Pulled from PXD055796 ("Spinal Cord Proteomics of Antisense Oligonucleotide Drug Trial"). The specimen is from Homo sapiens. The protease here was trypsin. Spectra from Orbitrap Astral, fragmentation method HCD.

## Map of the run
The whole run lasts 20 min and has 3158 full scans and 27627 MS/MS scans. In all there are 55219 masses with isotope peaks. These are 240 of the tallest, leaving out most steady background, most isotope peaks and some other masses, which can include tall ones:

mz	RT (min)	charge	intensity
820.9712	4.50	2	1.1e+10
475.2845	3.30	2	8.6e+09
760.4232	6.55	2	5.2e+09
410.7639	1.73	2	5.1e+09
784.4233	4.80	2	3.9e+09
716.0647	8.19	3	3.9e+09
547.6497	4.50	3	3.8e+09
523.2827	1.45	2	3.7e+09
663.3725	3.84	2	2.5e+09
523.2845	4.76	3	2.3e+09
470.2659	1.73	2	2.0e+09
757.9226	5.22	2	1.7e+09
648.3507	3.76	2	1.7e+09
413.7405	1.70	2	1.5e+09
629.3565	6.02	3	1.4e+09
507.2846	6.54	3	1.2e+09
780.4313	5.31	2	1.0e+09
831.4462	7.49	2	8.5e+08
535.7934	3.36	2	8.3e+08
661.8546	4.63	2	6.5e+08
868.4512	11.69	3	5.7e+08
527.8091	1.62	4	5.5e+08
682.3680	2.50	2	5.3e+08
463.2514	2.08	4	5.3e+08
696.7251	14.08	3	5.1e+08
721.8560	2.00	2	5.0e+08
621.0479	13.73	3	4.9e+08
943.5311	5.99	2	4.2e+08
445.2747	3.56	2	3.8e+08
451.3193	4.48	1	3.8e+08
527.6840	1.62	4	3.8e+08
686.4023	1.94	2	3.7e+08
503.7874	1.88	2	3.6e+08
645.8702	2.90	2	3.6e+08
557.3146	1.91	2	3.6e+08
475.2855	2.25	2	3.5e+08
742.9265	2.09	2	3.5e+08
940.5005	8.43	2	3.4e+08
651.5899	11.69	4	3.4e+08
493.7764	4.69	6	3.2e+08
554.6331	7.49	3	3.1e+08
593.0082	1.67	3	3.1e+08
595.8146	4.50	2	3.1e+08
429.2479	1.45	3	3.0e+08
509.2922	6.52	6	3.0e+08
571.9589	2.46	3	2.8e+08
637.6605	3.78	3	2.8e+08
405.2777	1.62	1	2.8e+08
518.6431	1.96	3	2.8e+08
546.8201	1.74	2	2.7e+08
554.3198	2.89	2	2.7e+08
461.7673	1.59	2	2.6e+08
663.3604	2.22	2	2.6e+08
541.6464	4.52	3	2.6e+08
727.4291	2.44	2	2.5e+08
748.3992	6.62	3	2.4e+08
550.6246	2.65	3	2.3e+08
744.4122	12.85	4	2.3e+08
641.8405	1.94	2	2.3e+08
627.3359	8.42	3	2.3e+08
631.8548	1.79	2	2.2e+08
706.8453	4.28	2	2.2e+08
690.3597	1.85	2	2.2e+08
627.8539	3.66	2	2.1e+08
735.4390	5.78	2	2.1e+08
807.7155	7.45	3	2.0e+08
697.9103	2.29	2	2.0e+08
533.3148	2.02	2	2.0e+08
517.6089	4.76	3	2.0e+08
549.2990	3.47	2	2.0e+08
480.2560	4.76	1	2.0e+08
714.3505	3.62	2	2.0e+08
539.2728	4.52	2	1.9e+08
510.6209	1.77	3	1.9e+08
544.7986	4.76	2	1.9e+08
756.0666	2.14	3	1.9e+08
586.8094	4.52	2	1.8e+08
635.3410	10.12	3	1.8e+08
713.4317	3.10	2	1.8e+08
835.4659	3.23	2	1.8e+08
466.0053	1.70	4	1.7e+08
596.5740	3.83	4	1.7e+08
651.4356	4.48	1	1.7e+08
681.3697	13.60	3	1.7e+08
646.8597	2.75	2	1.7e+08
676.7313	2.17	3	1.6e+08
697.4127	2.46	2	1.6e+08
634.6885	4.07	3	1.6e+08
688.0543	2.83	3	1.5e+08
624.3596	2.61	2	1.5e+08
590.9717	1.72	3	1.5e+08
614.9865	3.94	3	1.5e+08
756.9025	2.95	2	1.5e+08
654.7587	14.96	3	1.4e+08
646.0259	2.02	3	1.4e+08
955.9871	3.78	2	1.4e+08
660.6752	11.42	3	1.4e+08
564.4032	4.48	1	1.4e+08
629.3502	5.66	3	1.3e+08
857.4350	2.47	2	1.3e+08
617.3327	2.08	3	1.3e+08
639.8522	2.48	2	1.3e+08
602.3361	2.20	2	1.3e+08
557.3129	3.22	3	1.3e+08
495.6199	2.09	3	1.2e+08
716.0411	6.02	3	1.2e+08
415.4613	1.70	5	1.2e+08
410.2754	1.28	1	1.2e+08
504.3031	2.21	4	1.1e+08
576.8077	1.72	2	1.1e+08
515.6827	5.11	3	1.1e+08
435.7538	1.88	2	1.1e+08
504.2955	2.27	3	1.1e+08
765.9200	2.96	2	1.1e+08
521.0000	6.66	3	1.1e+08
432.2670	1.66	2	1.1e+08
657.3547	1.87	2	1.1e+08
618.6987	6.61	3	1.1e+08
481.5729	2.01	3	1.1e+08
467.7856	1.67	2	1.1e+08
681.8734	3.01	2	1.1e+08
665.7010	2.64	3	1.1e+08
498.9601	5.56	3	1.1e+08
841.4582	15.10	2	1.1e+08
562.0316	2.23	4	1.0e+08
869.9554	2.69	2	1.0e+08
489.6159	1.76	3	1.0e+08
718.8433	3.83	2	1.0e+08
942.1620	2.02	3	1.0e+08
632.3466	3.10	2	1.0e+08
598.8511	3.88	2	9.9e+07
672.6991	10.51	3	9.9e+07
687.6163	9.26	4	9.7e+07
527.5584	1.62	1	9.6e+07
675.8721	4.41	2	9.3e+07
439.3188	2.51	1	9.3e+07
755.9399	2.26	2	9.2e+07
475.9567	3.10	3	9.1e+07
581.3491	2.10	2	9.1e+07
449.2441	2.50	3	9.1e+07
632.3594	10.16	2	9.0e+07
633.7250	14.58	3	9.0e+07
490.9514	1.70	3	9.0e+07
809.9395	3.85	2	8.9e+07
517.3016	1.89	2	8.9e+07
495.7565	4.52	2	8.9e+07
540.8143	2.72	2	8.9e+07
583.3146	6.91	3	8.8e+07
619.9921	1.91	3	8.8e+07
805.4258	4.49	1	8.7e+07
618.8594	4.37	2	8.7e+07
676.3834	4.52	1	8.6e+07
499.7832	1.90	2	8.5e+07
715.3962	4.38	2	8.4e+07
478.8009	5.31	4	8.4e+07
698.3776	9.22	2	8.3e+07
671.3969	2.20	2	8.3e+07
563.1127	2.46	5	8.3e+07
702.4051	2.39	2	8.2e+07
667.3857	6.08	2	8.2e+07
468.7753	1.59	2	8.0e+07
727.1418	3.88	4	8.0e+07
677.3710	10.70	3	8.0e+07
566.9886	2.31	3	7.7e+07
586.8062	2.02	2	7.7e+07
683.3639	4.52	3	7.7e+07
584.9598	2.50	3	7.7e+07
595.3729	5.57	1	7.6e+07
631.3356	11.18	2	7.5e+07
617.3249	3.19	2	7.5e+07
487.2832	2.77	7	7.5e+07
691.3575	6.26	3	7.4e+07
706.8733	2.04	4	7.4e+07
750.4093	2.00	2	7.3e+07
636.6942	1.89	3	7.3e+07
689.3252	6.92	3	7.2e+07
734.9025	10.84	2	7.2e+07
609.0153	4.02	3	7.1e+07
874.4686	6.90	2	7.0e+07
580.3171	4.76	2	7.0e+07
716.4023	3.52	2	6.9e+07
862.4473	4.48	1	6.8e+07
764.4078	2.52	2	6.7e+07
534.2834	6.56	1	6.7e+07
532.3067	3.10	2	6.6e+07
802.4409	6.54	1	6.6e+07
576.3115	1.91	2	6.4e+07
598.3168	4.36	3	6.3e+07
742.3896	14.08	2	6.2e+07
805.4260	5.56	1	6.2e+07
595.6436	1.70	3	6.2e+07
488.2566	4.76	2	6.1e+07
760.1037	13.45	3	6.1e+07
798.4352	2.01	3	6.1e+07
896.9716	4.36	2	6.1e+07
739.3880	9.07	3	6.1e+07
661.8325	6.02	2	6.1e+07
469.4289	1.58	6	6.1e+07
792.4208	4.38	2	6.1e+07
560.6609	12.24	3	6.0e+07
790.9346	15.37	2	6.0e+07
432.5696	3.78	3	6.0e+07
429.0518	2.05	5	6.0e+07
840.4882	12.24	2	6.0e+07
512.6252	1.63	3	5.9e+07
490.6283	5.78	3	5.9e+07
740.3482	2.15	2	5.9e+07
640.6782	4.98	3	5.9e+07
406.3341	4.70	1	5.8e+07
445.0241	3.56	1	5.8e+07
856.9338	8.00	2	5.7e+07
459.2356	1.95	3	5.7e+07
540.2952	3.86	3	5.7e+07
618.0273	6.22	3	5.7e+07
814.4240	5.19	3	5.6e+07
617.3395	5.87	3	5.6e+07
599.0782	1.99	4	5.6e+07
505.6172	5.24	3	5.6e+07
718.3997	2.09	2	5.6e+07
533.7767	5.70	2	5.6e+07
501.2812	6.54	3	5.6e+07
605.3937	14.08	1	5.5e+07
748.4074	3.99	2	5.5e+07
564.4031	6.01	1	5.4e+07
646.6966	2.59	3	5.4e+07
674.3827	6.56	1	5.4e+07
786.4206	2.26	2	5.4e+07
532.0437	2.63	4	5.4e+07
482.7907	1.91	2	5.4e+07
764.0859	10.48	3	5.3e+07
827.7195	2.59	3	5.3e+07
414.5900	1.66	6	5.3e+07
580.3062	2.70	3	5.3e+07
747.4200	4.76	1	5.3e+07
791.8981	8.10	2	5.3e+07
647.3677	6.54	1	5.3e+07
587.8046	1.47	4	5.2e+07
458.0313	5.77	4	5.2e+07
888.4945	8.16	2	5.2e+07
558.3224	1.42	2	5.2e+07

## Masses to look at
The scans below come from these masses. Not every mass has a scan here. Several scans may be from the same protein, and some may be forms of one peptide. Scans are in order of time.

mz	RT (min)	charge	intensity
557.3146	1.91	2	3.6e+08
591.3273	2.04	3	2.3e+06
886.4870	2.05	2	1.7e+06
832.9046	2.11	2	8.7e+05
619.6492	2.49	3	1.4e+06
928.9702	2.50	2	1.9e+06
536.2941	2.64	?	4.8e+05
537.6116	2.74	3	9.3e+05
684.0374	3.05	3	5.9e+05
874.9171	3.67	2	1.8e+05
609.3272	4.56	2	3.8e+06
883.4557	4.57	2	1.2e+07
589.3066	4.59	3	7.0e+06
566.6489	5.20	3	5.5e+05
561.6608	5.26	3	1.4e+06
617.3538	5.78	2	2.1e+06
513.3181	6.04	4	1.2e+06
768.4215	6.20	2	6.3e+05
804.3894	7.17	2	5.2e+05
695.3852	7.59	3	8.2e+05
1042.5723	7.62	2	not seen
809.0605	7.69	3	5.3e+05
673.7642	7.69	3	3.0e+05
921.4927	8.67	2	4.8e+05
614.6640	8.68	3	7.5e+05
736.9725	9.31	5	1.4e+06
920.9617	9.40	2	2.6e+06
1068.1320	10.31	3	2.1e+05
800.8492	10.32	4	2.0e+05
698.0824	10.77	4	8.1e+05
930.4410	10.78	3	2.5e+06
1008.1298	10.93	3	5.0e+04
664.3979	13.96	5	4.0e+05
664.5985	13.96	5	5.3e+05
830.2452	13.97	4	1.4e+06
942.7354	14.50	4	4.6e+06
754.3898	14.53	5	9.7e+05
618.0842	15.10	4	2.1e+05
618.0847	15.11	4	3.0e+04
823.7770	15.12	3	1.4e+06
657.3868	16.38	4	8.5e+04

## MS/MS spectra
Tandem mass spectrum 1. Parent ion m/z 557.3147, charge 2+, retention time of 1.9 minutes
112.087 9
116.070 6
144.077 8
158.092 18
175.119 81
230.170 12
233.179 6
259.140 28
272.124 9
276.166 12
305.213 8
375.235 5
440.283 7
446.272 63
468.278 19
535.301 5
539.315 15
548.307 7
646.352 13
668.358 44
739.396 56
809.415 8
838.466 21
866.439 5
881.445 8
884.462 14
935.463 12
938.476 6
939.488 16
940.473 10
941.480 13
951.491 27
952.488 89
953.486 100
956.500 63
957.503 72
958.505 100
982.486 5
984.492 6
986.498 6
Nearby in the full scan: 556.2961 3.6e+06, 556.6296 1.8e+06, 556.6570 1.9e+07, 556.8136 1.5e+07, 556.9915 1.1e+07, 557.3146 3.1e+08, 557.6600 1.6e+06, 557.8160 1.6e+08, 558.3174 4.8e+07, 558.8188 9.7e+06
Labelled peaks:
ion	m/z
y1	175.119
y2	276.166
y3	375.235
y4	446.272
y6	646.352
b1	468.278
b2	539.315
b3	668.358
b4	739.396
b5	838.466
y1-NH3	158.092
y2-NH3	259.140
a1	440.283
precursor-H2O(2+)	548.307
int. AEA	272.124
R-NH3 immonium	112.087
intact tag	305.213
Match: [TMTpro]-YAEAVTR, probability 99%
Protein: Phosphoglycerate kinase 1 (PGK1, P00558)

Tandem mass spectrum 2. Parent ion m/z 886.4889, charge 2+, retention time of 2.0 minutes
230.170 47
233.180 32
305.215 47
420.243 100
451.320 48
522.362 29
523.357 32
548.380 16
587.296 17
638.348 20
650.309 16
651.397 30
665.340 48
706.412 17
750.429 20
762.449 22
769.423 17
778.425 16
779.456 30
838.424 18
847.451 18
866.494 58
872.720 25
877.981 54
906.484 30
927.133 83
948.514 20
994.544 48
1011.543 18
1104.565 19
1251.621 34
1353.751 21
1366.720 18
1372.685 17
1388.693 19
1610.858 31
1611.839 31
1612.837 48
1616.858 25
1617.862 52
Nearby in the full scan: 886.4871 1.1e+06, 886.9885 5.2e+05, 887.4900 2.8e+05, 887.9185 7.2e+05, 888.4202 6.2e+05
Labelled peaks:
ion	m/z
y1	451.320
y2	522.362
y3	651.397
y4	779.456
y5	866.494
y6	994.544
b1	420.243
b4	665.340
b5	778.425
b6	906.484
a5	750.429
precursor-NH3(2+)	877.981
intact tag	305.215
Match: [TMTpro]-DSGTLQSQEAK[TMTpro], probability 99%
Protein: WASH complex subunit 2A (WASHC2A, Q641Q2) (or a close relative)

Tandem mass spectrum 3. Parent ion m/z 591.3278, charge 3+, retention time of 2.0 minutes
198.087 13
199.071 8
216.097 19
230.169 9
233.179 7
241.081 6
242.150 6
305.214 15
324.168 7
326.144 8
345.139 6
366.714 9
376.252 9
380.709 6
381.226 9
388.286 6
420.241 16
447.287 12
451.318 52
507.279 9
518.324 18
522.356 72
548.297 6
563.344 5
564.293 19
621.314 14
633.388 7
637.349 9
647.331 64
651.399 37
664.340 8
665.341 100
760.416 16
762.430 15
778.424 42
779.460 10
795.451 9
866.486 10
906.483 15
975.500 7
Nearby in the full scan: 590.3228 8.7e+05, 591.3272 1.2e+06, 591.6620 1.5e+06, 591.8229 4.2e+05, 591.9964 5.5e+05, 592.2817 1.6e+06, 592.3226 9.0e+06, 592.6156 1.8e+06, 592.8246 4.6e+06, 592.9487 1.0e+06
Same neutral mass as scan 2, at another charge and at about the same time. The peaks in common include scan 2's b4, b5, b6, y1, y2, y3, y4 and y5.
Labelled peaks:
ion	m/z
y1	451.318
y2	522.356
y3	651.399
y4	779.460
y5	866.486
b1	420.241
b3	564.293
b4	665.341
b5	778.424
b6	906.483
y3-H2O	633.388
y4-NH3	762.430
y4-H2O(2+)	381.226
b4-H2O	647.331
b5-H2O	760.416
b7-H2O	975.500
a4	637.349
int. QS-H2O	198.087
int. QS	216.097
int. LQ	242.150
int. SQE	345.139
intact tag	305.214
Match: [TMTpro]-DSGTLQSQEAK[TMTpro], probability 99%
Protein: WASH complex subunit 2A (WASHC2A, Q641Q2) (or a close relative)

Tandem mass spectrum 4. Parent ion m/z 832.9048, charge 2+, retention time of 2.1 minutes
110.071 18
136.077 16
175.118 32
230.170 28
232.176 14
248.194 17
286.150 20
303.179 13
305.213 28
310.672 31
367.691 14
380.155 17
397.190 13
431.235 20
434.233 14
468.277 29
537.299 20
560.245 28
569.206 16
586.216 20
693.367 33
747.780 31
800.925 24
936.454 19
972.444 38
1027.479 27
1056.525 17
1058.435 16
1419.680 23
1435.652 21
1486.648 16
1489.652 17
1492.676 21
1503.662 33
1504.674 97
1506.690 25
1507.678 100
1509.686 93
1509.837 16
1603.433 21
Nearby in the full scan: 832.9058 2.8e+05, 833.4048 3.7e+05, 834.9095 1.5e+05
Labelled peaks:
ion	m/z
y1	175.118
y2	303.179
y3	431.235
y5	693.367
y7	936.454
b1	468.277
b5	972.444
y2-NH3	286.150
Y immonium	136.077
intact tag	305.213
Match: [TMTpro]-YC[Carbamidomethyl]TNEVYQQR, probability 99%
Protein: Rho guanine nucleotide exchange factor 26 (ARHGEF26, Q96DR7)

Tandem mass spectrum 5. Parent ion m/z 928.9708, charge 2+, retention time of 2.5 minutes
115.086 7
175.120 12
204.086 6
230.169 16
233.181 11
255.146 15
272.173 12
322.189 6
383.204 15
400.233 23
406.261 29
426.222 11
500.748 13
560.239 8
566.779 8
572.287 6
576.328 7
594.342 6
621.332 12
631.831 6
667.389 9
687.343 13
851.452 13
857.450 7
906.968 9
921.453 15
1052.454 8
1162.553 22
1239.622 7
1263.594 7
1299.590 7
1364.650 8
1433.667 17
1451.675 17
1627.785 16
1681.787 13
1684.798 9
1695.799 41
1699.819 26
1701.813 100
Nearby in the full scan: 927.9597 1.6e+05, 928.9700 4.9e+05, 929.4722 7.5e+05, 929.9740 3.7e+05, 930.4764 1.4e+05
Labelled peaks:
ion	m/z
y1	175.120
y2	272.173
y3	400.233
y6	687.343
y8	857.450
y11	1162.553
y12	1263.594
y13	1364.650
y14	1451.675
b1	406.261
b3	594.342
y2-NH3	255.146
y3-NH3	383.204
y14-H2O	1433.667
b3-H2O	576.328
b6-H2O	851.452
b10-H2O	1239.622
Match: [TMTpro]-TSTTSSMVASAEQPR, probability 99%
Protein: Protein phosphatase inhibitor 2 family member B (PPP1R2B, Q6NXS1) (or a close relative)

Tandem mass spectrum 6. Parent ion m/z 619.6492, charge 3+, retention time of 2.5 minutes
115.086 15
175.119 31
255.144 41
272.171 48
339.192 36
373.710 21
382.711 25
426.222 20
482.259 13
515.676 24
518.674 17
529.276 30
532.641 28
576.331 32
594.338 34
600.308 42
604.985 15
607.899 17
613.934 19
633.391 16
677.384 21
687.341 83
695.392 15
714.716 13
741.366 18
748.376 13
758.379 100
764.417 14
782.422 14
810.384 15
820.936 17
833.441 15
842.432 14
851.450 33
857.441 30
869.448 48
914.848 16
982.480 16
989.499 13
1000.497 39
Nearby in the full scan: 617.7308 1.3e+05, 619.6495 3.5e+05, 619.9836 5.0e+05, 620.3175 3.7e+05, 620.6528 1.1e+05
The same neutral mass as scan 5, in a different charge state and at about the same time. Recurring here: scan 5's b3, y1, y2, y6 and y8.
Labelled peaks:
ion	m/z
y1	175.119
y2	272.171
y4	529.276
y5	600.308
y6	687.341
y7	758.379
y8	857.441
b3	594.338
b4	695.392
b5	782.422
b6	869.448
b7	1000.497
y2-NH3	255.144
y7-NH3	741.366
b3-H2O	576.331
b4-H2O	677.384
b5-H2O	764.417
b6-H2O	851.450
b7-H2O	982.480
Match: [TMTpro]-TSTTSSMVASAEQPR, probability 99%
Protein: Protein phosphatase inhibitor 2 family member B (PPP1R2B, Q6NXS1) (or a close relative)

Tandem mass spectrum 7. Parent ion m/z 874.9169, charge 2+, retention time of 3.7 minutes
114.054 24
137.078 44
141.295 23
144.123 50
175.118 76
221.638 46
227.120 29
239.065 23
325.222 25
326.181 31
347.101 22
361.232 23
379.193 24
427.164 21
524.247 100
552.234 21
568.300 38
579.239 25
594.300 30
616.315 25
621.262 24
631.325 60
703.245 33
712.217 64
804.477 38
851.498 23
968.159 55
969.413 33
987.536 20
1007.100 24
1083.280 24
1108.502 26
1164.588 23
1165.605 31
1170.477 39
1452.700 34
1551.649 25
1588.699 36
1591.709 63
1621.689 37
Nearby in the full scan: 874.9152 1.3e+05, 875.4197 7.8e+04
Labelled peaks:
ion	m/z
y1	175.118
y4	524.247
y8	969.413
y5-H2O	621.262
y7-NH3(2+)	427.164
Match: [TMTpro]-TTC[Carbamidomethyl]LVAC[Carbamidomethyl]DEGYR, probability 90%
Protein: Sushi, von Willebrand factor type A, EGF and pentraxin domain-containing protein 1 (SVEP1, Q4LDE5)

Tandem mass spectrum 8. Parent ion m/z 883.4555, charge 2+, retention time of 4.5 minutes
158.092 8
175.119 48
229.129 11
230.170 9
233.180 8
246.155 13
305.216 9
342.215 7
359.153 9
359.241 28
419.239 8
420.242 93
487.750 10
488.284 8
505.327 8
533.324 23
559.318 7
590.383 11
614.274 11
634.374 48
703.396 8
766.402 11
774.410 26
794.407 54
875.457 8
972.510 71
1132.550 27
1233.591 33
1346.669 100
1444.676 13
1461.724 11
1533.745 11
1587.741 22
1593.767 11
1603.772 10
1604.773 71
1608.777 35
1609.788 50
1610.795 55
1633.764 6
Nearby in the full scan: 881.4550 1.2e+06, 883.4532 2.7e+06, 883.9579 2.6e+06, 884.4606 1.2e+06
Labelled peaks:
ion	m/z
y1	175.119
y2	246.155
y3	359.241
y4	488.284
y5	559.318
y8	774.410
y9	875.457
y10	972.510
y11	1132.550
y12	1233.591
y13	1346.669
b1	420.242
b2	533.324
b3	634.374
b4	794.407
y1-NH3	158.092
y2-NH3	229.129
y3-NH3	342.215
a2	505.327
intact tag	305.216
Match: [TMTpro]-DLTC[Carbamidomethyl]PTGASAELAR, probability 99%
Protein: Carnosine synthase 1 (CARNS1, A5YM72)

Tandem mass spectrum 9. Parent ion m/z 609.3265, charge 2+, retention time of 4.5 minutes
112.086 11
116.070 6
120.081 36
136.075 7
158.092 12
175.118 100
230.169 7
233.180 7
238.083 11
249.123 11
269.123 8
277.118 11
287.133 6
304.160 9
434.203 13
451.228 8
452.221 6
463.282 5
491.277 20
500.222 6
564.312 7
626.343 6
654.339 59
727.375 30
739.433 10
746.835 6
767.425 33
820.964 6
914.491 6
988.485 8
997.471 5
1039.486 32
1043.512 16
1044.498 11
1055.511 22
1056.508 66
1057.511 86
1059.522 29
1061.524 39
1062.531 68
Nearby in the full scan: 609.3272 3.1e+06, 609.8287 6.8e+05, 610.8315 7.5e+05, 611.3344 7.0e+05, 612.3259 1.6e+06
Labelled peaks:
ion	m/z
y1	175.118
y2	304.160
y3	451.228
y4	564.312
y5	727.375
b2	491.277
b3	654.339
b4	767.425
b5	914.491
y1-NH3	158.092
y2-NH3	287.133
y3-NH3	434.203
a2	463.282
a3	626.343
a4	739.433
int. FE-CO	249.123
int. FE	277.118
R-NH3 immonium	112.086
F immonium	120.081
Y immonium	136.075
Match: [TMTpro]-GEYIFER, probability 95%
Protein: Methylmalonate-semialdehyde/malonate-semialdehyde dehydrogenase [acylating], mitochondrial (ALDH6A1, Q02252) (or a close relative)

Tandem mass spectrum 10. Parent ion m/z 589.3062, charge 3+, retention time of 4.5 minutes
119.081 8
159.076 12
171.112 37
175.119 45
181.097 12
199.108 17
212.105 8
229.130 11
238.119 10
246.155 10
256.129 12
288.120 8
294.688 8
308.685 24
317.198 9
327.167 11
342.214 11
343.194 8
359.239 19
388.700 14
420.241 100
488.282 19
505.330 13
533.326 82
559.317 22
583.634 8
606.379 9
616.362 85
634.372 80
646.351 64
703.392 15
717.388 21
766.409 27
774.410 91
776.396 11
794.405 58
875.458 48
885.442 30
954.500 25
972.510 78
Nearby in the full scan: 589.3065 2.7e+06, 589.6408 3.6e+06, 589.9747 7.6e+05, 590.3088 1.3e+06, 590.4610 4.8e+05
Same neutral mass as scan 8, in a different charge state and at about the same time. The peaks in common include scan 8's y1, y2, y3, y4, y5, y8, y9 and y10.
Labelled peaks:
ion	m/z
y1	175.119
y2	246.155
y3	359.239
y4	488.282
y5	559.317
y6	646.351
y7	717.388
y8	774.410
y9	875.458
y10	972.510
b1	420.241
b2	533.326
b3	634.372
b4	794.405
y2-NH3	229.130
y3-NH3	342.214
y10-H2O	954.500
b3-H2O	616.362
b4-H2O	776.396
a2	505.330
a3	606.379
a4	766.409
precursor-NH3(3+)	583.634
int. TG	159.076
int. PT-CO	171.112
int. PT-H2O	181.097
int. PT	199.108
int. PTG-H2O	238.119
int. PTG	256.129
int. SAE	288.120
int. PTGA	327.167
Match: [TMTpro]-DLTC[Carbamidomethyl]PTGASAELAR, probability 99%
Protein: Carnosine synthase 1 (CARNS1, A5YM72)

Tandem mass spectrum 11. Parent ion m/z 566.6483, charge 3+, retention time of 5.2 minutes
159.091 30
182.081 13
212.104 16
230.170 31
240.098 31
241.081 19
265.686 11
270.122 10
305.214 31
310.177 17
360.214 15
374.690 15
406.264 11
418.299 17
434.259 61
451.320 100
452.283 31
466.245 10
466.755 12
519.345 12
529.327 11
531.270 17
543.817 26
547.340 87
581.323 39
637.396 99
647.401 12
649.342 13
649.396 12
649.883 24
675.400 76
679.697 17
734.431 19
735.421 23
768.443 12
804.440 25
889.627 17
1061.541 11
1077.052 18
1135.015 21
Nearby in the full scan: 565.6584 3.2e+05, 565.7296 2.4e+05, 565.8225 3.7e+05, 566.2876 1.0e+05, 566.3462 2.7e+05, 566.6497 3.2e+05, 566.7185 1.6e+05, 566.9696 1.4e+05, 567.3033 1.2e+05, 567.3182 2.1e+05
Labelled peaks:
ion	m/z
y1	451.320
y2	637.396
b1	434.259
b2	547.340
b3	675.400
b4	804.440
b6	1061.541
b2-H2O	529.327
a1	406.264
a2	519.345
a3	647.401
W immonium	159.091
intact tag	305.214
Match: [TMTpro]-ELQEQEWK[TMTpro], probability 99%
Protein: Intersectin-2 (ITSN2, Q9NZM3)

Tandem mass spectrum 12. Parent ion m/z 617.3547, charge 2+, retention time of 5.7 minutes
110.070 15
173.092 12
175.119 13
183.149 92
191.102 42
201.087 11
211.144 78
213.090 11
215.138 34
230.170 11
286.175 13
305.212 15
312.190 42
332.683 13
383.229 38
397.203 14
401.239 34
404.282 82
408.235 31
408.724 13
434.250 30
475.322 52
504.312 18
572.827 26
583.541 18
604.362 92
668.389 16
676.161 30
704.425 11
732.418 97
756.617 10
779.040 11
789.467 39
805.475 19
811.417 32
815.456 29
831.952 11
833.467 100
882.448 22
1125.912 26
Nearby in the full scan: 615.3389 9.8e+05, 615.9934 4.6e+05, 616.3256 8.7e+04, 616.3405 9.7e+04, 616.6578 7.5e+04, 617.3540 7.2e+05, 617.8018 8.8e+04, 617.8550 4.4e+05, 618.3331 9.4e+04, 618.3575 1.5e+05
Labelled peaks:
ion	m/z
y2	191.102
y4	401.239
b1	404.282
b2	475.322
b3	604.362
b4	732.418
b5	833.467
y2-H2O	173.092
y3-H2O	286.175
y4-H2O	383.229
b5-H2O	815.456
a4	704.425
a5	805.475
int. PL-CO	183.149
int. AE	201.087
int. PL	211.144
int. LT	215.138
int. TPL	312.190
intact tag	305.212
Match: [TMTpro]-VAEQTPLTA, probability 99%
Protein: Aldehyde dehydrogenase, mitochondrial (ALDH2, P05091)

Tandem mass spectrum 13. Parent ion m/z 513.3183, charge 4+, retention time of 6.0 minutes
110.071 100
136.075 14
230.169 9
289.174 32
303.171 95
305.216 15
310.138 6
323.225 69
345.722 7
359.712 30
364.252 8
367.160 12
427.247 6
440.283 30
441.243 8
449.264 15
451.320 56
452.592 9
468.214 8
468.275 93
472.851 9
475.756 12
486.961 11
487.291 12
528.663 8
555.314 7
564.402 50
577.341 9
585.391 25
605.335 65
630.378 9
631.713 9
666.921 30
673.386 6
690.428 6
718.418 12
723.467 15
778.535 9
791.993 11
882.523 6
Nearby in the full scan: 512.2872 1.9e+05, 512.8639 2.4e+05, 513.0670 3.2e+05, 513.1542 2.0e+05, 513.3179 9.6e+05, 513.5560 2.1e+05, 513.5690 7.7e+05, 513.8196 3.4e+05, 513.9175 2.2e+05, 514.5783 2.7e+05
Labelled peaks:
ion	m/z
y1	451.320
y2	564.402
y5(2+)	440.283
y9(2+)	666.921
y10(2+)	723.467
y11(2+)	791.993
b1	468.275
b2	605.335
b2(2+)	303.171
b3	718.418
b3(2+)	359.712
a2	577.341
a3	690.428
H immonium	110.071
Y immonium	136.075
intact tag	305.216
Match: [TMTpro]-YHLTPVRMAIIK[TMTpro], probability 99%
Protein: LINE-1 retrotransposable element ORF2 protein (O00370)

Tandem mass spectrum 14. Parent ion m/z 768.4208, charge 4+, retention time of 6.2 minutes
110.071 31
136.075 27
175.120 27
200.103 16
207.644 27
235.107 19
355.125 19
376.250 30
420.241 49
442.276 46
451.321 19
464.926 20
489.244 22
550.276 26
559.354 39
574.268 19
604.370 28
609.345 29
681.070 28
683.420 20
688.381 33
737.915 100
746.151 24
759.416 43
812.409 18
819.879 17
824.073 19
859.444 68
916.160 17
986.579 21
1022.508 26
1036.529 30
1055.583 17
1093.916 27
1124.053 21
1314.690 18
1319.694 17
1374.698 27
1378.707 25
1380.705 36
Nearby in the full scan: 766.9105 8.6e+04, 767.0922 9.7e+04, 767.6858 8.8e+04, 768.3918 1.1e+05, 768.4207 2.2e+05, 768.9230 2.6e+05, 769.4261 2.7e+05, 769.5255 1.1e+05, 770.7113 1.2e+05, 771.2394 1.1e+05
Labelled peaks: no assignments
Match: no confident match

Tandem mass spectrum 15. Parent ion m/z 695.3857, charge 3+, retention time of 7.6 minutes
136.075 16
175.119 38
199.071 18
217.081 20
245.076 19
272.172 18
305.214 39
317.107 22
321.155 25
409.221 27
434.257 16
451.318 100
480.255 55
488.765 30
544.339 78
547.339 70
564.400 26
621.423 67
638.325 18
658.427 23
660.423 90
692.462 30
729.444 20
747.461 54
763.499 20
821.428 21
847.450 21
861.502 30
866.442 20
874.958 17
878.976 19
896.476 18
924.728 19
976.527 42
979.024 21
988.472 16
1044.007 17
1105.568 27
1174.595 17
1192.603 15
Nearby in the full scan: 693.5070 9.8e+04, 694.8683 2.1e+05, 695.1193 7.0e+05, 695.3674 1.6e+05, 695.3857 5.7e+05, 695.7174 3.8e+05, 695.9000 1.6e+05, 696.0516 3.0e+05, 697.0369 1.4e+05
Labelled peaks:
ion	m/z
y1	451.318
y2	564.400
y3	621.423
y4	692.462
y5	763.499
b1	434.257
b2	547.339
b3	660.423
b4	747.461
b5	861.502
b6	976.527
b7	1105.568
b8	1192.603
b4-H2O	729.444
b8-H2O	1174.595
int. ES-H2O	199.071
int. ES	217.081
int. DE	245.076
int. SND	317.107
intact tag	305.214
Match: [TMTpro]-ELLSNDESEAAGLK[TMTpro], probability 99%
Protein: PH and SEC7 domain-containing protein 3 (PSD3, Q9NYI0)

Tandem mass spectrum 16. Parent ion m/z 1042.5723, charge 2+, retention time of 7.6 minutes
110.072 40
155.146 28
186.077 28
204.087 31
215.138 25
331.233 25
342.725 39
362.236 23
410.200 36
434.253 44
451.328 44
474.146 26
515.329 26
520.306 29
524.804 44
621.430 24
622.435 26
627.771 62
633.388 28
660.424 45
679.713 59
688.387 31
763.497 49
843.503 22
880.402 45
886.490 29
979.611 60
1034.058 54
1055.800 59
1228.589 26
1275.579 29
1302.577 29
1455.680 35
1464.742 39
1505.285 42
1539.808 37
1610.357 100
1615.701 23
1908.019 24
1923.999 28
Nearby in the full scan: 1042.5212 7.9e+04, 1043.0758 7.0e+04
Same neutral mass as scan 15, in a different charge state and at about the same time. Shared peaks include that scan's b1, b3, y1, y3 and y5.
Labelled peaks:
ion	m/z
y1	451.328
y3	621.430
y5	763.497
b1	434.253
b3	660.424
b5-H2O	843.503
precursor-NH3(2+)	1034.058
Match: [TMTpro]-ELLSNDESEAAGLK[TMTpro], probability 90%
Protein: PH and SEC7 domain-containing protein 3 (PSD3, Q9NYI0)

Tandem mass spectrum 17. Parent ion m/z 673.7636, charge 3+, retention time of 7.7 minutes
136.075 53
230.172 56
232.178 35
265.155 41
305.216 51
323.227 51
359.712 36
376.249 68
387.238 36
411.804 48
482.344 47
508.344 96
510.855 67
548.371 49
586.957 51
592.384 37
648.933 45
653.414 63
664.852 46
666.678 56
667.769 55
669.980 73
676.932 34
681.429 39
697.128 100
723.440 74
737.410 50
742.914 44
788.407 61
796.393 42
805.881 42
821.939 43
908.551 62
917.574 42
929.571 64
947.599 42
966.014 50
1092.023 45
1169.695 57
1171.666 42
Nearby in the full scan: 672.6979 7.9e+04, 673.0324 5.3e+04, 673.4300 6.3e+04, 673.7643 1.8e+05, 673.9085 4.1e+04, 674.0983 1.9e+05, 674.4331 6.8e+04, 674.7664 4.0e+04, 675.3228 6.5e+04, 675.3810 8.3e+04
Labelled peaks:
ion	m/z
y2	508.344
y4	723.440
y8	1169.695
b3(2+)	482.344
b4(2+)	510.855
b5(2+)	592.384
b6(2+)	648.933
precursor-H2O(3+)	667.769
Y immonium	136.075
intact tag	305.216
Match: [TMTpro]-K[TMTpro]ILGYINTGK[TMTpro], probability 98%
Protein: Aldehyde dehydrogenase, mitochondrial (ALDH2, P05091)

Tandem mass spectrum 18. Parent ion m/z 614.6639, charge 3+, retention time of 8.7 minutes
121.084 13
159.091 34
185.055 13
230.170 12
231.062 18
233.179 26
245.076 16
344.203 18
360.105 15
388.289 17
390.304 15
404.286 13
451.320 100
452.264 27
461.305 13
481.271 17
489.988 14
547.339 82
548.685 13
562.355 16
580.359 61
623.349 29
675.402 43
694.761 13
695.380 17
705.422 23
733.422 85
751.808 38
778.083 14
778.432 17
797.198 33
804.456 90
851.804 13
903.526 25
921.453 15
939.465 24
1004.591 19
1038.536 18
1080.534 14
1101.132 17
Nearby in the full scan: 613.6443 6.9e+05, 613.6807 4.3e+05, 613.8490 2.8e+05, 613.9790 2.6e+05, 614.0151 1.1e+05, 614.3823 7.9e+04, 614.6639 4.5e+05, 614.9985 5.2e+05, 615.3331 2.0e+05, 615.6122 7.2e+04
Labelled peaks:
ion	m/z
y1	451.320
y2	580.359
y5	939.465
y6	1038.536
b2	547.339
b3	733.422
b4	804.456
b5	903.526
y2-H2O	562.355
y5-H2O	921.453
a1	390.304
a3	705.422
int. DD	231.062
int. DE	245.076
int. DDE	360.105
W immonium	159.091
Match: [TMTpro]-LEWAVDDEEK[TMTpro], probability 99%
Protein: PH and SEC7 domain-containing protein 3 (PSD3, Q9NYI0)

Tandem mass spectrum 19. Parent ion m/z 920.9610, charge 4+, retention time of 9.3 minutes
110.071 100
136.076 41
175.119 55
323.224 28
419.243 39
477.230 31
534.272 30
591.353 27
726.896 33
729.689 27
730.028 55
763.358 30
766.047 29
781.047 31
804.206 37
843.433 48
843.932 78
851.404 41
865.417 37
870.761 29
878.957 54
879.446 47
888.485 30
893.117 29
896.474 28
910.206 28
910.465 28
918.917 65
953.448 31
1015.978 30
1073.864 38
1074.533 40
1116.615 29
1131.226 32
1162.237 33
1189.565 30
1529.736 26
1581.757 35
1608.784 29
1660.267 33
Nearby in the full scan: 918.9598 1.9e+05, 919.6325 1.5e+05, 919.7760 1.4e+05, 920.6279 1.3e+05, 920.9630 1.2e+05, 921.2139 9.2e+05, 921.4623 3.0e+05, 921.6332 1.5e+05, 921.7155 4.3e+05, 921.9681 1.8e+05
Labelled peaks:
ion	m/z
y1	175.119
y3	419.243
y4	534.272
b5(2+)	591.353
b9(2+)	843.433
b10(2+)	878.957
H immonium	110.071
Y immonium	136.076
b9(2+) iso1	843.932
Match: [TMTpro]-DK[TMTpro]LESEMEDAYHEHQAN[Deamidated]LLRQDLMR, probability 35%; or [TMTpro]-DK[TMTpro]LESEMEDAYHEHQANLLR[Deamidated]QDLMR, probability 20%; or [TMTpro]-DK[TMTpro]LESEMEDAYHEHQANLLRQ[Deamidated]DLMR, probability 15%; or [TMTpro]-DK[TMTpro]LESEMEDAYHEHQ[Deamidated]ANLLRQDLMR, probability 10%
Protein: Splicing factor, proline- and glutamine-rich (SFPQ, P23246), if the peptide is right

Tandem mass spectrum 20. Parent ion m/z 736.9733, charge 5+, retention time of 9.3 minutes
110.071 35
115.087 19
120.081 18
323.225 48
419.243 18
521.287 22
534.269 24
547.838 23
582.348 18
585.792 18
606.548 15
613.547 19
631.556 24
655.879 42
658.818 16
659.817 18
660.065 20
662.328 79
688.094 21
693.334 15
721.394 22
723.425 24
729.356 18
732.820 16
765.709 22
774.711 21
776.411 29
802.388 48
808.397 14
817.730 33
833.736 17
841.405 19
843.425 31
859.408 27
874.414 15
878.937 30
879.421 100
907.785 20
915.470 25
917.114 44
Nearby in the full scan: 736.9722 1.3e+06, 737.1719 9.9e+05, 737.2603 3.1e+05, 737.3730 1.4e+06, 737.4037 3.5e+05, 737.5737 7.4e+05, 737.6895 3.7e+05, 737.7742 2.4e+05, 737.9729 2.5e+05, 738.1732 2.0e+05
Labelled peaks:
ion	m/z
y3	419.243
y4	534.269
y5	662.328
b4(2+)	547.838
b6(2+)	655.879
b7(2+)	721.394
b9(2+)	843.425
b13(3+)	729.356
b15(3+)	817.730
b16(3+)	841.405
b17(3+)	879.421
b18(3+)	917.114
b5-H2O(2+)	582.348
H immonium	110.071
Match: [TMTpro]-DK[TMTpro]LESEMEDAYHEHQANLLRQDLMR isolated at M+1, probability 60%; or [TMTpro]-DK[TMTpro]LESEMEDAYHEHQAN[Deamidated]LLRQDLMR, probability 20%; or [TMTpro]-DK[TMTpro]LESEMEDAYHEHQANLLRQ[Deamidated]DLMR, probability 10%; or [TMTpro]-DK[TMTpro]LESEMEDAYHEHQ[Deamidated]ANLLRQDLMR, probability 5%
Protein: Splicing factor, proline- and glutamine-rich (SFPQ, P23246)

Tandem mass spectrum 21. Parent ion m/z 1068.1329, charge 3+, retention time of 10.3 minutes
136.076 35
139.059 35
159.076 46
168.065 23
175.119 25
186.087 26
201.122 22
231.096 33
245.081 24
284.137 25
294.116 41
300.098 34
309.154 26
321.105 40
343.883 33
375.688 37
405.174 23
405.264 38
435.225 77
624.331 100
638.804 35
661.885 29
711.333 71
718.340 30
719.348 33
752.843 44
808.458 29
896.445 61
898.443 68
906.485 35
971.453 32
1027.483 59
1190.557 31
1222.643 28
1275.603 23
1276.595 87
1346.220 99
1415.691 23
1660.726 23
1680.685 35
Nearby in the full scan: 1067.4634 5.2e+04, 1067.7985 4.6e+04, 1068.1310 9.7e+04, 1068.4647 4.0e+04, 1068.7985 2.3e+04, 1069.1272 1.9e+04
Labelled peaks:
ion	m/z
y1	175.119
y5	718.340
y10	1275.603
b3	624.331
b6	896.445
b7	1027.483
b8	1190.557
int. EQF	405.174
Y immonium	136.076
y5 iso1	719.348
Match: [TMTpro]-GDFSGQMYETTEDC[Carbamidomethyl]PSIMEQFHMR isolated at M+2, probability 90%
Protein: Gamma-crystallin S (CRYGS, P22914)

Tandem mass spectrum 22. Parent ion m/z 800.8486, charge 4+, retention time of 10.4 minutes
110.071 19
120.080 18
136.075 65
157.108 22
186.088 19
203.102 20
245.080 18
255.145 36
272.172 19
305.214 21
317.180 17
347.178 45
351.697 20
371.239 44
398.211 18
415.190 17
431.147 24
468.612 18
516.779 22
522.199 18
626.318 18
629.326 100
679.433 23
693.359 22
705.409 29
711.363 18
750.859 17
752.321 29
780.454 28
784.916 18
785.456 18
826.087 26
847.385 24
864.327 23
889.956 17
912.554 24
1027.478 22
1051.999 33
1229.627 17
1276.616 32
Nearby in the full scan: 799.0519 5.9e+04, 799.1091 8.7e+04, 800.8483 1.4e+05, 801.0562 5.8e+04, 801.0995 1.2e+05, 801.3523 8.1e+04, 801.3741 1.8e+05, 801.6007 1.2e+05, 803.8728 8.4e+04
Labelled peaks:
ion	m/z
y6	847.385
b4	711.363
b7	1027.478
y1-H2O	157.108
y6-H2O(2+)	415.190
b4-H2O	693.359
H immonium	110.071
F immonium	120.080
Y immonium	136.075
intact tag	305.214
Match: [TMTpro]-GDFSGQMYETTEDC[Carbamidomethyl]PSIMEQFHMR, probability 60%
Protein: Gamma-crystallin S (CRYGS, P22914), if the peptide is right

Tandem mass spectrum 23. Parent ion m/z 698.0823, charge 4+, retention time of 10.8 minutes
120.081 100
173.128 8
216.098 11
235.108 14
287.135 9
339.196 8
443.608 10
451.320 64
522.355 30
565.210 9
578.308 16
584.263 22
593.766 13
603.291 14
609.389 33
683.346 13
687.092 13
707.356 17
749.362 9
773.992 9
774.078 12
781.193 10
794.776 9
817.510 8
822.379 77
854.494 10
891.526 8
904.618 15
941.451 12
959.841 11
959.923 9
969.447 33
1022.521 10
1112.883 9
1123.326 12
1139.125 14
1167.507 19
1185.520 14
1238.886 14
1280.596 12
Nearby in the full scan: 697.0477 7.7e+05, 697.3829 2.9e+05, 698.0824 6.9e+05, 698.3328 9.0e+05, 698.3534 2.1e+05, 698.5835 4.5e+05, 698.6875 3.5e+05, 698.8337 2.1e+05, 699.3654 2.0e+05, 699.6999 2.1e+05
Labelled peaks:
ion	m/z
y1	451.320
y2	522.355
y3	609.389
y8(2+)	603.291
b3	578.308
b4	707.356
b5	822.379
b6	969.447
b8	1185.520
b8-H2O	1167.507
b9-H2O	1280.596
a6	941.451
int. SQ	216.098
int. FS	235.108
int. ASQ	287.135
F immonium	120.081
Match: [TMTpro]-SGEEDFESLASQFSDC[Carbamidomethyl]SSAK[TMTpro], probability 90%
Protein: Peptidyl-prolyl cis-trans isomerase NIMA-interacting 1 (PIN1, Q13526)

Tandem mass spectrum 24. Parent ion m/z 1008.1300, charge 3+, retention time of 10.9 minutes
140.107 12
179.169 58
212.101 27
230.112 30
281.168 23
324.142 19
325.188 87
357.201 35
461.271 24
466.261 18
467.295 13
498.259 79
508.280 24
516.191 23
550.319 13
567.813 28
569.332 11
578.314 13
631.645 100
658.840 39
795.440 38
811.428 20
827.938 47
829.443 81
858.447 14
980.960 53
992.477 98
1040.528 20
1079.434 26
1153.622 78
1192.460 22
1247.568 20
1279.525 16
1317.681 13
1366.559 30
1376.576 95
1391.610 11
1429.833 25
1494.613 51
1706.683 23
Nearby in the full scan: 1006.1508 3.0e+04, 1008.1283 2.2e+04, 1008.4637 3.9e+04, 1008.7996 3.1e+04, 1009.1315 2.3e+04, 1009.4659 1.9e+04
Labelled peaks:
ion	m/z
y10	1279.525
y11	1366.559
y12	1494.613
y14	1706.683
b2	569.332
b4	829.443
b6	1040.528
b7	1153.622
y5-H2O(2+)	324.142
b4-H2O	811.428
int. PNL	325.188
Match: [TMTpro]-YTPYPNLYPDQSPSEDWTMEER, probability 90%
Protein: H(+)/Cl(-) exchange transporter 6 (CLCN6, P51797)

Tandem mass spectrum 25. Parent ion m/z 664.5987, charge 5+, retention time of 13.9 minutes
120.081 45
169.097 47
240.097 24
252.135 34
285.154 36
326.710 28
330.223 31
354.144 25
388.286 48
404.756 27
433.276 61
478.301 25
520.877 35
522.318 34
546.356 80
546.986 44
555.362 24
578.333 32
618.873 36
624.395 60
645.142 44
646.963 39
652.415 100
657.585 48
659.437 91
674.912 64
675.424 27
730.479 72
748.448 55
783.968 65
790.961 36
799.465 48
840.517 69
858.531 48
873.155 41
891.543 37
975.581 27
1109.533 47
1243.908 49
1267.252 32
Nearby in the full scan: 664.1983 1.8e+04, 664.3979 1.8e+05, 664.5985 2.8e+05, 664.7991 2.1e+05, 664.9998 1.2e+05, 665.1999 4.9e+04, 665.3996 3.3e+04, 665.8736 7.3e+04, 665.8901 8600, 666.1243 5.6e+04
Labelled peaks:
ion	m/z
y5	555.362
y6	652.415
y6(2+)	326.710
y8(2+)	624.395
y9(2+)	674.912
y10(2+)	748.448
y11(2+)	783.968
y12(2+)	840.517
b1	433.276
b2	546.356
b3	659.437
b4	730.479
b5	858.531
int. PA	169.097
int. PPG	252.135
int. GGVA	285.154
int. PPGLL	478.301
F immonium	120.081
Match: [TMTpro]-QLLAQQGGVAVPATLAFTYK[TMTpro]PPGLLR isolated at M+1, probability 90%
Protein: Carnosine synthase 1 (CARNS1, A5YM72)

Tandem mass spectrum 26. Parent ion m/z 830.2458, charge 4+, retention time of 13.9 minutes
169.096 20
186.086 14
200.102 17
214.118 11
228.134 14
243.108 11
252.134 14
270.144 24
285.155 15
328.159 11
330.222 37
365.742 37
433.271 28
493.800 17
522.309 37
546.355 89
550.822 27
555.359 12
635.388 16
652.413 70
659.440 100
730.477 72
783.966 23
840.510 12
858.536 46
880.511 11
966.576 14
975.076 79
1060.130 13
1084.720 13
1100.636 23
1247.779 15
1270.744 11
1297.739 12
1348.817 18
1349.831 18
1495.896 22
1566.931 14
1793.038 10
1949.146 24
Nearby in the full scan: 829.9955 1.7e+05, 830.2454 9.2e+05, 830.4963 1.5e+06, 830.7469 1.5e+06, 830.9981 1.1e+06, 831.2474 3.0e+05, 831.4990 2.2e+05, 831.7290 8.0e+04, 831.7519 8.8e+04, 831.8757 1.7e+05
Labelled peaks:
ion	m/z
y5	555.359
y6	652.413
y7	1084.720
y8	1247.779
y9	1348.817
y10	1495.896
y11	1566.931
y11(2+)	783.966
y12(2+)	840.510
y15	1949.146
y15(2+)	975.076
y17(2+)	1060.130
b1	433.271
b2	546.355
b3	659.440
b4	730.477
b5	858.536
b8	1100.636
b10	1270.744
y6-NH3	635.388
y15-NH3(2+)	966.576
int. PA	169.096
int. QG	186.086
int. AQ	200.102
int. GGV	214.118
int. GVA	228.134
int. QGG	243.108
int. PPG	252.134
int. PAT	270.144
int. GGVA	285.155
int. AQQ	328.159
y9 iso1	1349.831
Match: [TMTpro]-QLLAQQGGVAVPATLAFTYK[TMTpro]PPGLLR, probability 99%
Protein: Carnosine synthase 1 (CARNS1, A5YM72)

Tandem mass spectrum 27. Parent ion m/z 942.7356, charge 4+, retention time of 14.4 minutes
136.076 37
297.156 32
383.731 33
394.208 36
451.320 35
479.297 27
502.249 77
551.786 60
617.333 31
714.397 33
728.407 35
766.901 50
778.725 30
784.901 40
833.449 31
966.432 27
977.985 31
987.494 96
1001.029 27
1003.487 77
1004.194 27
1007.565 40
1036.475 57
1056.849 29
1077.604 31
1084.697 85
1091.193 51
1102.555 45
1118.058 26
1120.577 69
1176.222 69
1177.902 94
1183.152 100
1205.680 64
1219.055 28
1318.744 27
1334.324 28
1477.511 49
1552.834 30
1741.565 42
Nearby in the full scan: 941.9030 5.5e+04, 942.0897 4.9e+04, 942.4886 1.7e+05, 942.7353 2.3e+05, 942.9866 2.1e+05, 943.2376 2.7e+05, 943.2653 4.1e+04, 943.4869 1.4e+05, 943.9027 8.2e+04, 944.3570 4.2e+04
Labelled peaks:
ion	m/z
y8(2+)	383.731
y11	1007.565
y22(2+)	1118.058
b7	1120.577
y20-H2O(2+)	977.985
b6-H2O	1003.487
b7-H2O	1102.555
Y immonium	136.076
Match: [TMTpro]-LEEEESVLVEAVYPPAQLPC[Carbamidomethyl]SDGPSPGPGLAVR isolated at M+1, probability 60%
Protein: Carnosine synthase 1 (CARNS1, A5YM72), if the peptide is right

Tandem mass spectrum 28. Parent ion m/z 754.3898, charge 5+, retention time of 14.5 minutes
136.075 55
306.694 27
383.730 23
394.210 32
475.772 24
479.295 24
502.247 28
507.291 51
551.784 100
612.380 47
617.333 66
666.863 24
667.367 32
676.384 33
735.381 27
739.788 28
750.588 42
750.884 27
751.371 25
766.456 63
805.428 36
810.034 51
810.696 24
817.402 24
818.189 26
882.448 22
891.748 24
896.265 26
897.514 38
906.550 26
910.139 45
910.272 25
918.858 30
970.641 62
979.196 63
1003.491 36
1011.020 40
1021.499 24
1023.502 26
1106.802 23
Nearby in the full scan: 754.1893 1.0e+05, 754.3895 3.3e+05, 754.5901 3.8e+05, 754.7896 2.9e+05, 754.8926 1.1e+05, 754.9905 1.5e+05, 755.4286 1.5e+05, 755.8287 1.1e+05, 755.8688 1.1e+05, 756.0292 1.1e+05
Labelled peaks:
ion	m/z
y6	612.380
y6(2+)	306.694
y8	766.456
y8(2+)	383.730
y10(2+)	475.772
b3	676.384
b4	805.428
b6	1021.499
b6-H2O	1003.491
precursor-H2O(5+)	750.588
int. PPAQ	394.210
int. PPAQL	507.291
Y immonium	136.075
Match: [TMTpro]-LEEEESVLVEAVYPPAQLPC[Carbamidomethyl]SDGPSPGPGLAVR isolated at M+1, probability 60%
Protein: Carnosine synthase 1 (CARNS1, A5YM72), if the peptide is right

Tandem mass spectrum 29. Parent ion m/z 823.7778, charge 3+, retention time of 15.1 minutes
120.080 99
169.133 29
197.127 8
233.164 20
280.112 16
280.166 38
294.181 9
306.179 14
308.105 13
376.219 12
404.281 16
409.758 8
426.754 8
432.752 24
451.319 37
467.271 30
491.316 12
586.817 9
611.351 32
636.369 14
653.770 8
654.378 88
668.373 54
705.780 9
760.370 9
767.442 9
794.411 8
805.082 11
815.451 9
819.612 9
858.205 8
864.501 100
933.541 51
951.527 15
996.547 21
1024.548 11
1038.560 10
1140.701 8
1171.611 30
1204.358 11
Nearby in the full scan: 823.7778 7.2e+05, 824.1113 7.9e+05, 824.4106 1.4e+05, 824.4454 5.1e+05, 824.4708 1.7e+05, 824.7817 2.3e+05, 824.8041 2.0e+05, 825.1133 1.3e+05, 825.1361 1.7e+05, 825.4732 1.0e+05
Labelled peaks:
ion	m/z
y1	451.319
y2	611.351
y2(2+)	306.179
y3	668.373
y4	767.442
y5(2+)	432.752
y6	951.527
y7	1038.560
b1	404.281
b2	491.316
b3	654.378
b6	1024.548
b7	1171.611
y11-H2O(2+)	794.411
b3-H2O	636.369
a6	996.547
int. PV-CO	169.133
int. PV	197.127
int. C[Carbamidomethyl]F-CO	280.112
int. C[Carbamidomethyl]F	308.105
F immonium	120.080
Match: [TMTpro]-VSYPLC[Carbamidomethyl]FIFSSPVGC[Carbamidomethyl]K[TMTpro], probability 99%
Protein: Glia maturation factor beta (GMFB, P60983) (or a close relative)

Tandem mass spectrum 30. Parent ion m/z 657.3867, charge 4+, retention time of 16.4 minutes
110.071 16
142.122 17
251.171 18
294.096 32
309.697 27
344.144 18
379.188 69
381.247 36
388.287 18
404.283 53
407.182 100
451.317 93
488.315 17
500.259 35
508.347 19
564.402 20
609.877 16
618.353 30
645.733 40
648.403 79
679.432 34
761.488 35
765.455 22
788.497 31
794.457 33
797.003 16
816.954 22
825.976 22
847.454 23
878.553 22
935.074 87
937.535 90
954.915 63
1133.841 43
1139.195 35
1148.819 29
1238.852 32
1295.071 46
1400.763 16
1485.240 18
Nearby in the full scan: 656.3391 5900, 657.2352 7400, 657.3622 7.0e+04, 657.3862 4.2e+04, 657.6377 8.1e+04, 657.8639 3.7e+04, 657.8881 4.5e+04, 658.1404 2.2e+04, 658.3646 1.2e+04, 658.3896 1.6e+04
Labelled peaks:
ion	m/z
y1	451.317
y2	508.347
b1	404.283
b3	648.403
b4	761.488
b9	1400.763
b11(2+)	825.976
b11-H2O(2+)	816.954
H immonium	110.071
Match: [TMTpro]-VPFILTYDFIHVIQQGK[TMTpro], probability 90%
Protein: Phosphatidylinositol 4,5-bisphosphate 3-kinase catalytic subunit beta isoform (PIK3CB, P42338)

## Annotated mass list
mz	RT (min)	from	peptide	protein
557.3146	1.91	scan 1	[TMTpro]-YAEAVTR	PGK1
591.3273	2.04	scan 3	[TMTpro]-DSGTLQSQEAK[TMTpro]	WASHC2A (or a close relative)
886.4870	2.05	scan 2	[TMTpro]-DSGTLQSQEAK[TMTpro]	WASHC2A (or a close relative)
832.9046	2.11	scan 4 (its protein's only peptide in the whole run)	[TMTpro]-YC[Carbamidomethyl]TNEVYQQR	ARHGEF26 (rests on one peptide)
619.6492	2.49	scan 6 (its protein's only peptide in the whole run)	[TMTpro]-TSTTSSMVASAEQPR	PPP1R2B (or a close relative) (rests on one peptide)
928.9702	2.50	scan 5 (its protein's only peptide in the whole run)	[TMTpro]-TSTTSSMVASAEQPR	PPP1R2B (or a close relative) (rests on one peptide)
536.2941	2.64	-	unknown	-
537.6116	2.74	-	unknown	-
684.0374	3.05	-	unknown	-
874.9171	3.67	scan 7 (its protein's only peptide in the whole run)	[TMTpro]-TTC[Carbamidomethyl]LVAC[Carbamidomethyl]DEGYR	SVEP1 (rests on one peptide)
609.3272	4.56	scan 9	[TMTpro]-GEYIFER	ALDH6A1 (or a close relative)
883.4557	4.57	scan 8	[TMTpro]-DLTC[Carbamidomethyl]PTGASAELAR	CARNS1
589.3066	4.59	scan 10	[TMTpro]-DLTC[Carbamidomethyl]PTGASAELAR	CARNS1
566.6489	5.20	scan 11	[TMTpro]-ELQEQEWK[TMTpro]	ITSN2
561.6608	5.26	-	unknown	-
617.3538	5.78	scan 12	[TMTpro]-VAEQTPLTA	ALDH2
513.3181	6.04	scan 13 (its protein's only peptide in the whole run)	[TMTpro]-YHLTPVRMAIIK[TMTpro]	LINE-1 retrotransposable element ORF2 protein (O00370) (rests on one peptide)
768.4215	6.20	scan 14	unknown	-
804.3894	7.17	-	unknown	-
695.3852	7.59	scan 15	[TMTpro]-ELLSNDESEAAGLK[TMTpro]	PSD3
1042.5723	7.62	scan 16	[TMTpro]-ELLSNDESEAAGLK[TMTpro]	PSD3
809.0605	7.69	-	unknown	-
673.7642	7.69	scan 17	[TMTpro]-K[TMTpro]ILGYINTGK[TMTpro]	ALDH2
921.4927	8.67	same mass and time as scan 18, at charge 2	[TMTpro]-LEWAVDDEEK[TMTpro]	PSD3
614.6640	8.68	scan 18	[TMTpro]-LEWAVDDEEK[TMTpro]	PSD3
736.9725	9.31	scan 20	[TMTpro]-DK[TMTpro]LESEMEDAYHEHQANLLRQDLMR isolated at M+1 (uncertain)	SFPQ
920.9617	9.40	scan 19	[TMTpro]-DK[TMTpro]LESEMEDAYHEHQAN[Deamidated]LLRQDLMR (only a guess)	SFPQ, if the peptide is right
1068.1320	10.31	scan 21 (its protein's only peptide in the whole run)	[TMTpro]-GDFSGQMYETTEDC[Carbamidomethyl]PSIMEQFHMR isolated at M+2	CRYGS (rests on one peptide)
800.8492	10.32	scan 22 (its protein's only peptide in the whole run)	[TMTpro]-GDFSGQMYETTEDC[Carbamidomethyl]PSIMEQFHMR (uncertain)	CRYGS, if the peptide is right (rests on one peptide)
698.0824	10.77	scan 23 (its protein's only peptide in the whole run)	[TMTpro]-SGEEDFESLASQFSDC[Carbamidomethyl]SSAK[TMTpro]	PIN1 (rests on one peptide)
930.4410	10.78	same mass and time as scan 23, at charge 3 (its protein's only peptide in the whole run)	[TMTpro]-SGEEDFESLASQFSDC[Carbamidomethyl]SSAK[TMTpro]	PIN1 (rests on one peptide)
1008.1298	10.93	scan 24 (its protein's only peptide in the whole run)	[TMTpro]-YTPYPNLYPDQSPSEDWTMEER	CLCN6 (rests on one peptide)
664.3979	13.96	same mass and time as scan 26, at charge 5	[TMTpro]-QLLAQQGGVAVPATLAFTYK[TMTpro]PPGLLR	CARNS1
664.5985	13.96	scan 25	[TMTpro]-QLLAQQGGVAVPATLAFTYK[TMTpro]PPGLLR isolated at M+1	CARNS1
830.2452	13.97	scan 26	[TMTpro]-QLLAQQGGVAVPATLAFTYK[TMTpro]PPGLLR	CARNS1
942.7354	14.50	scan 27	[TMTpro]-LEEEESVLVEAVYPPAQLPC[Carbamidomethyl]SDGPSPGPGLAVR isolated at M+1 (uncertain)	CARNS1, if the peptide is right
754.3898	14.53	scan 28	[TMTpro]-LEEEESVLVEAVYPPAQLPC[Carbamidomethyl]SDGPSPGPGLAVR isolated at M+1 (uncertain)	CARNS1, if the peptide is right
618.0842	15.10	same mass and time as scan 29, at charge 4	[TMTpro]-VSYPLC[Carbamidomethyl]FIFSSPVGC[Carbamidomethyl]K[TMTpro]	GMFB (or a close relative)
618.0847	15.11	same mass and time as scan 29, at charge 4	[TMTpro]-VSYPLC[Carbamidomethyl]FIFSSPVGC[Carbamidomethyl]K[TMTpro]	GMFB (or a close relative)
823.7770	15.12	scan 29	[TMTpro]-VSYPLC[Carbamidomethyl]FIFSSPVGC[Carbamidomethyl]K[TMTpro]	GMFB (or a close relative)
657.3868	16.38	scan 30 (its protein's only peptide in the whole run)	[TMTpro]-VPFILTYDFIHVIQQGK[TMTpro]	PIK3CB (rests on one peptide)

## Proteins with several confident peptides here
- Scans 8, 10, 25 and 26: 2 peptides of Carnosine synthase 1 (CARNS1, A5YM72). These scans cover residues 72-85 and 95-120 of its 827 residues. Scans 27 and 28 may belong here too.
- Scans 12 and 17: 2 peptides of Aldehyde dehydrogenase, mitochondrial (ALDH2, P05091). These scans cover residues 210-218 and 369-378 of its 517 residues.
- Scans 15, 16 and 18: 2 peptides of PH and SEC7 domain-containing protein 3 (PSD3, Q9NYI0). These scans cover residues 736-745 and 994-1007 of its 1048 residues.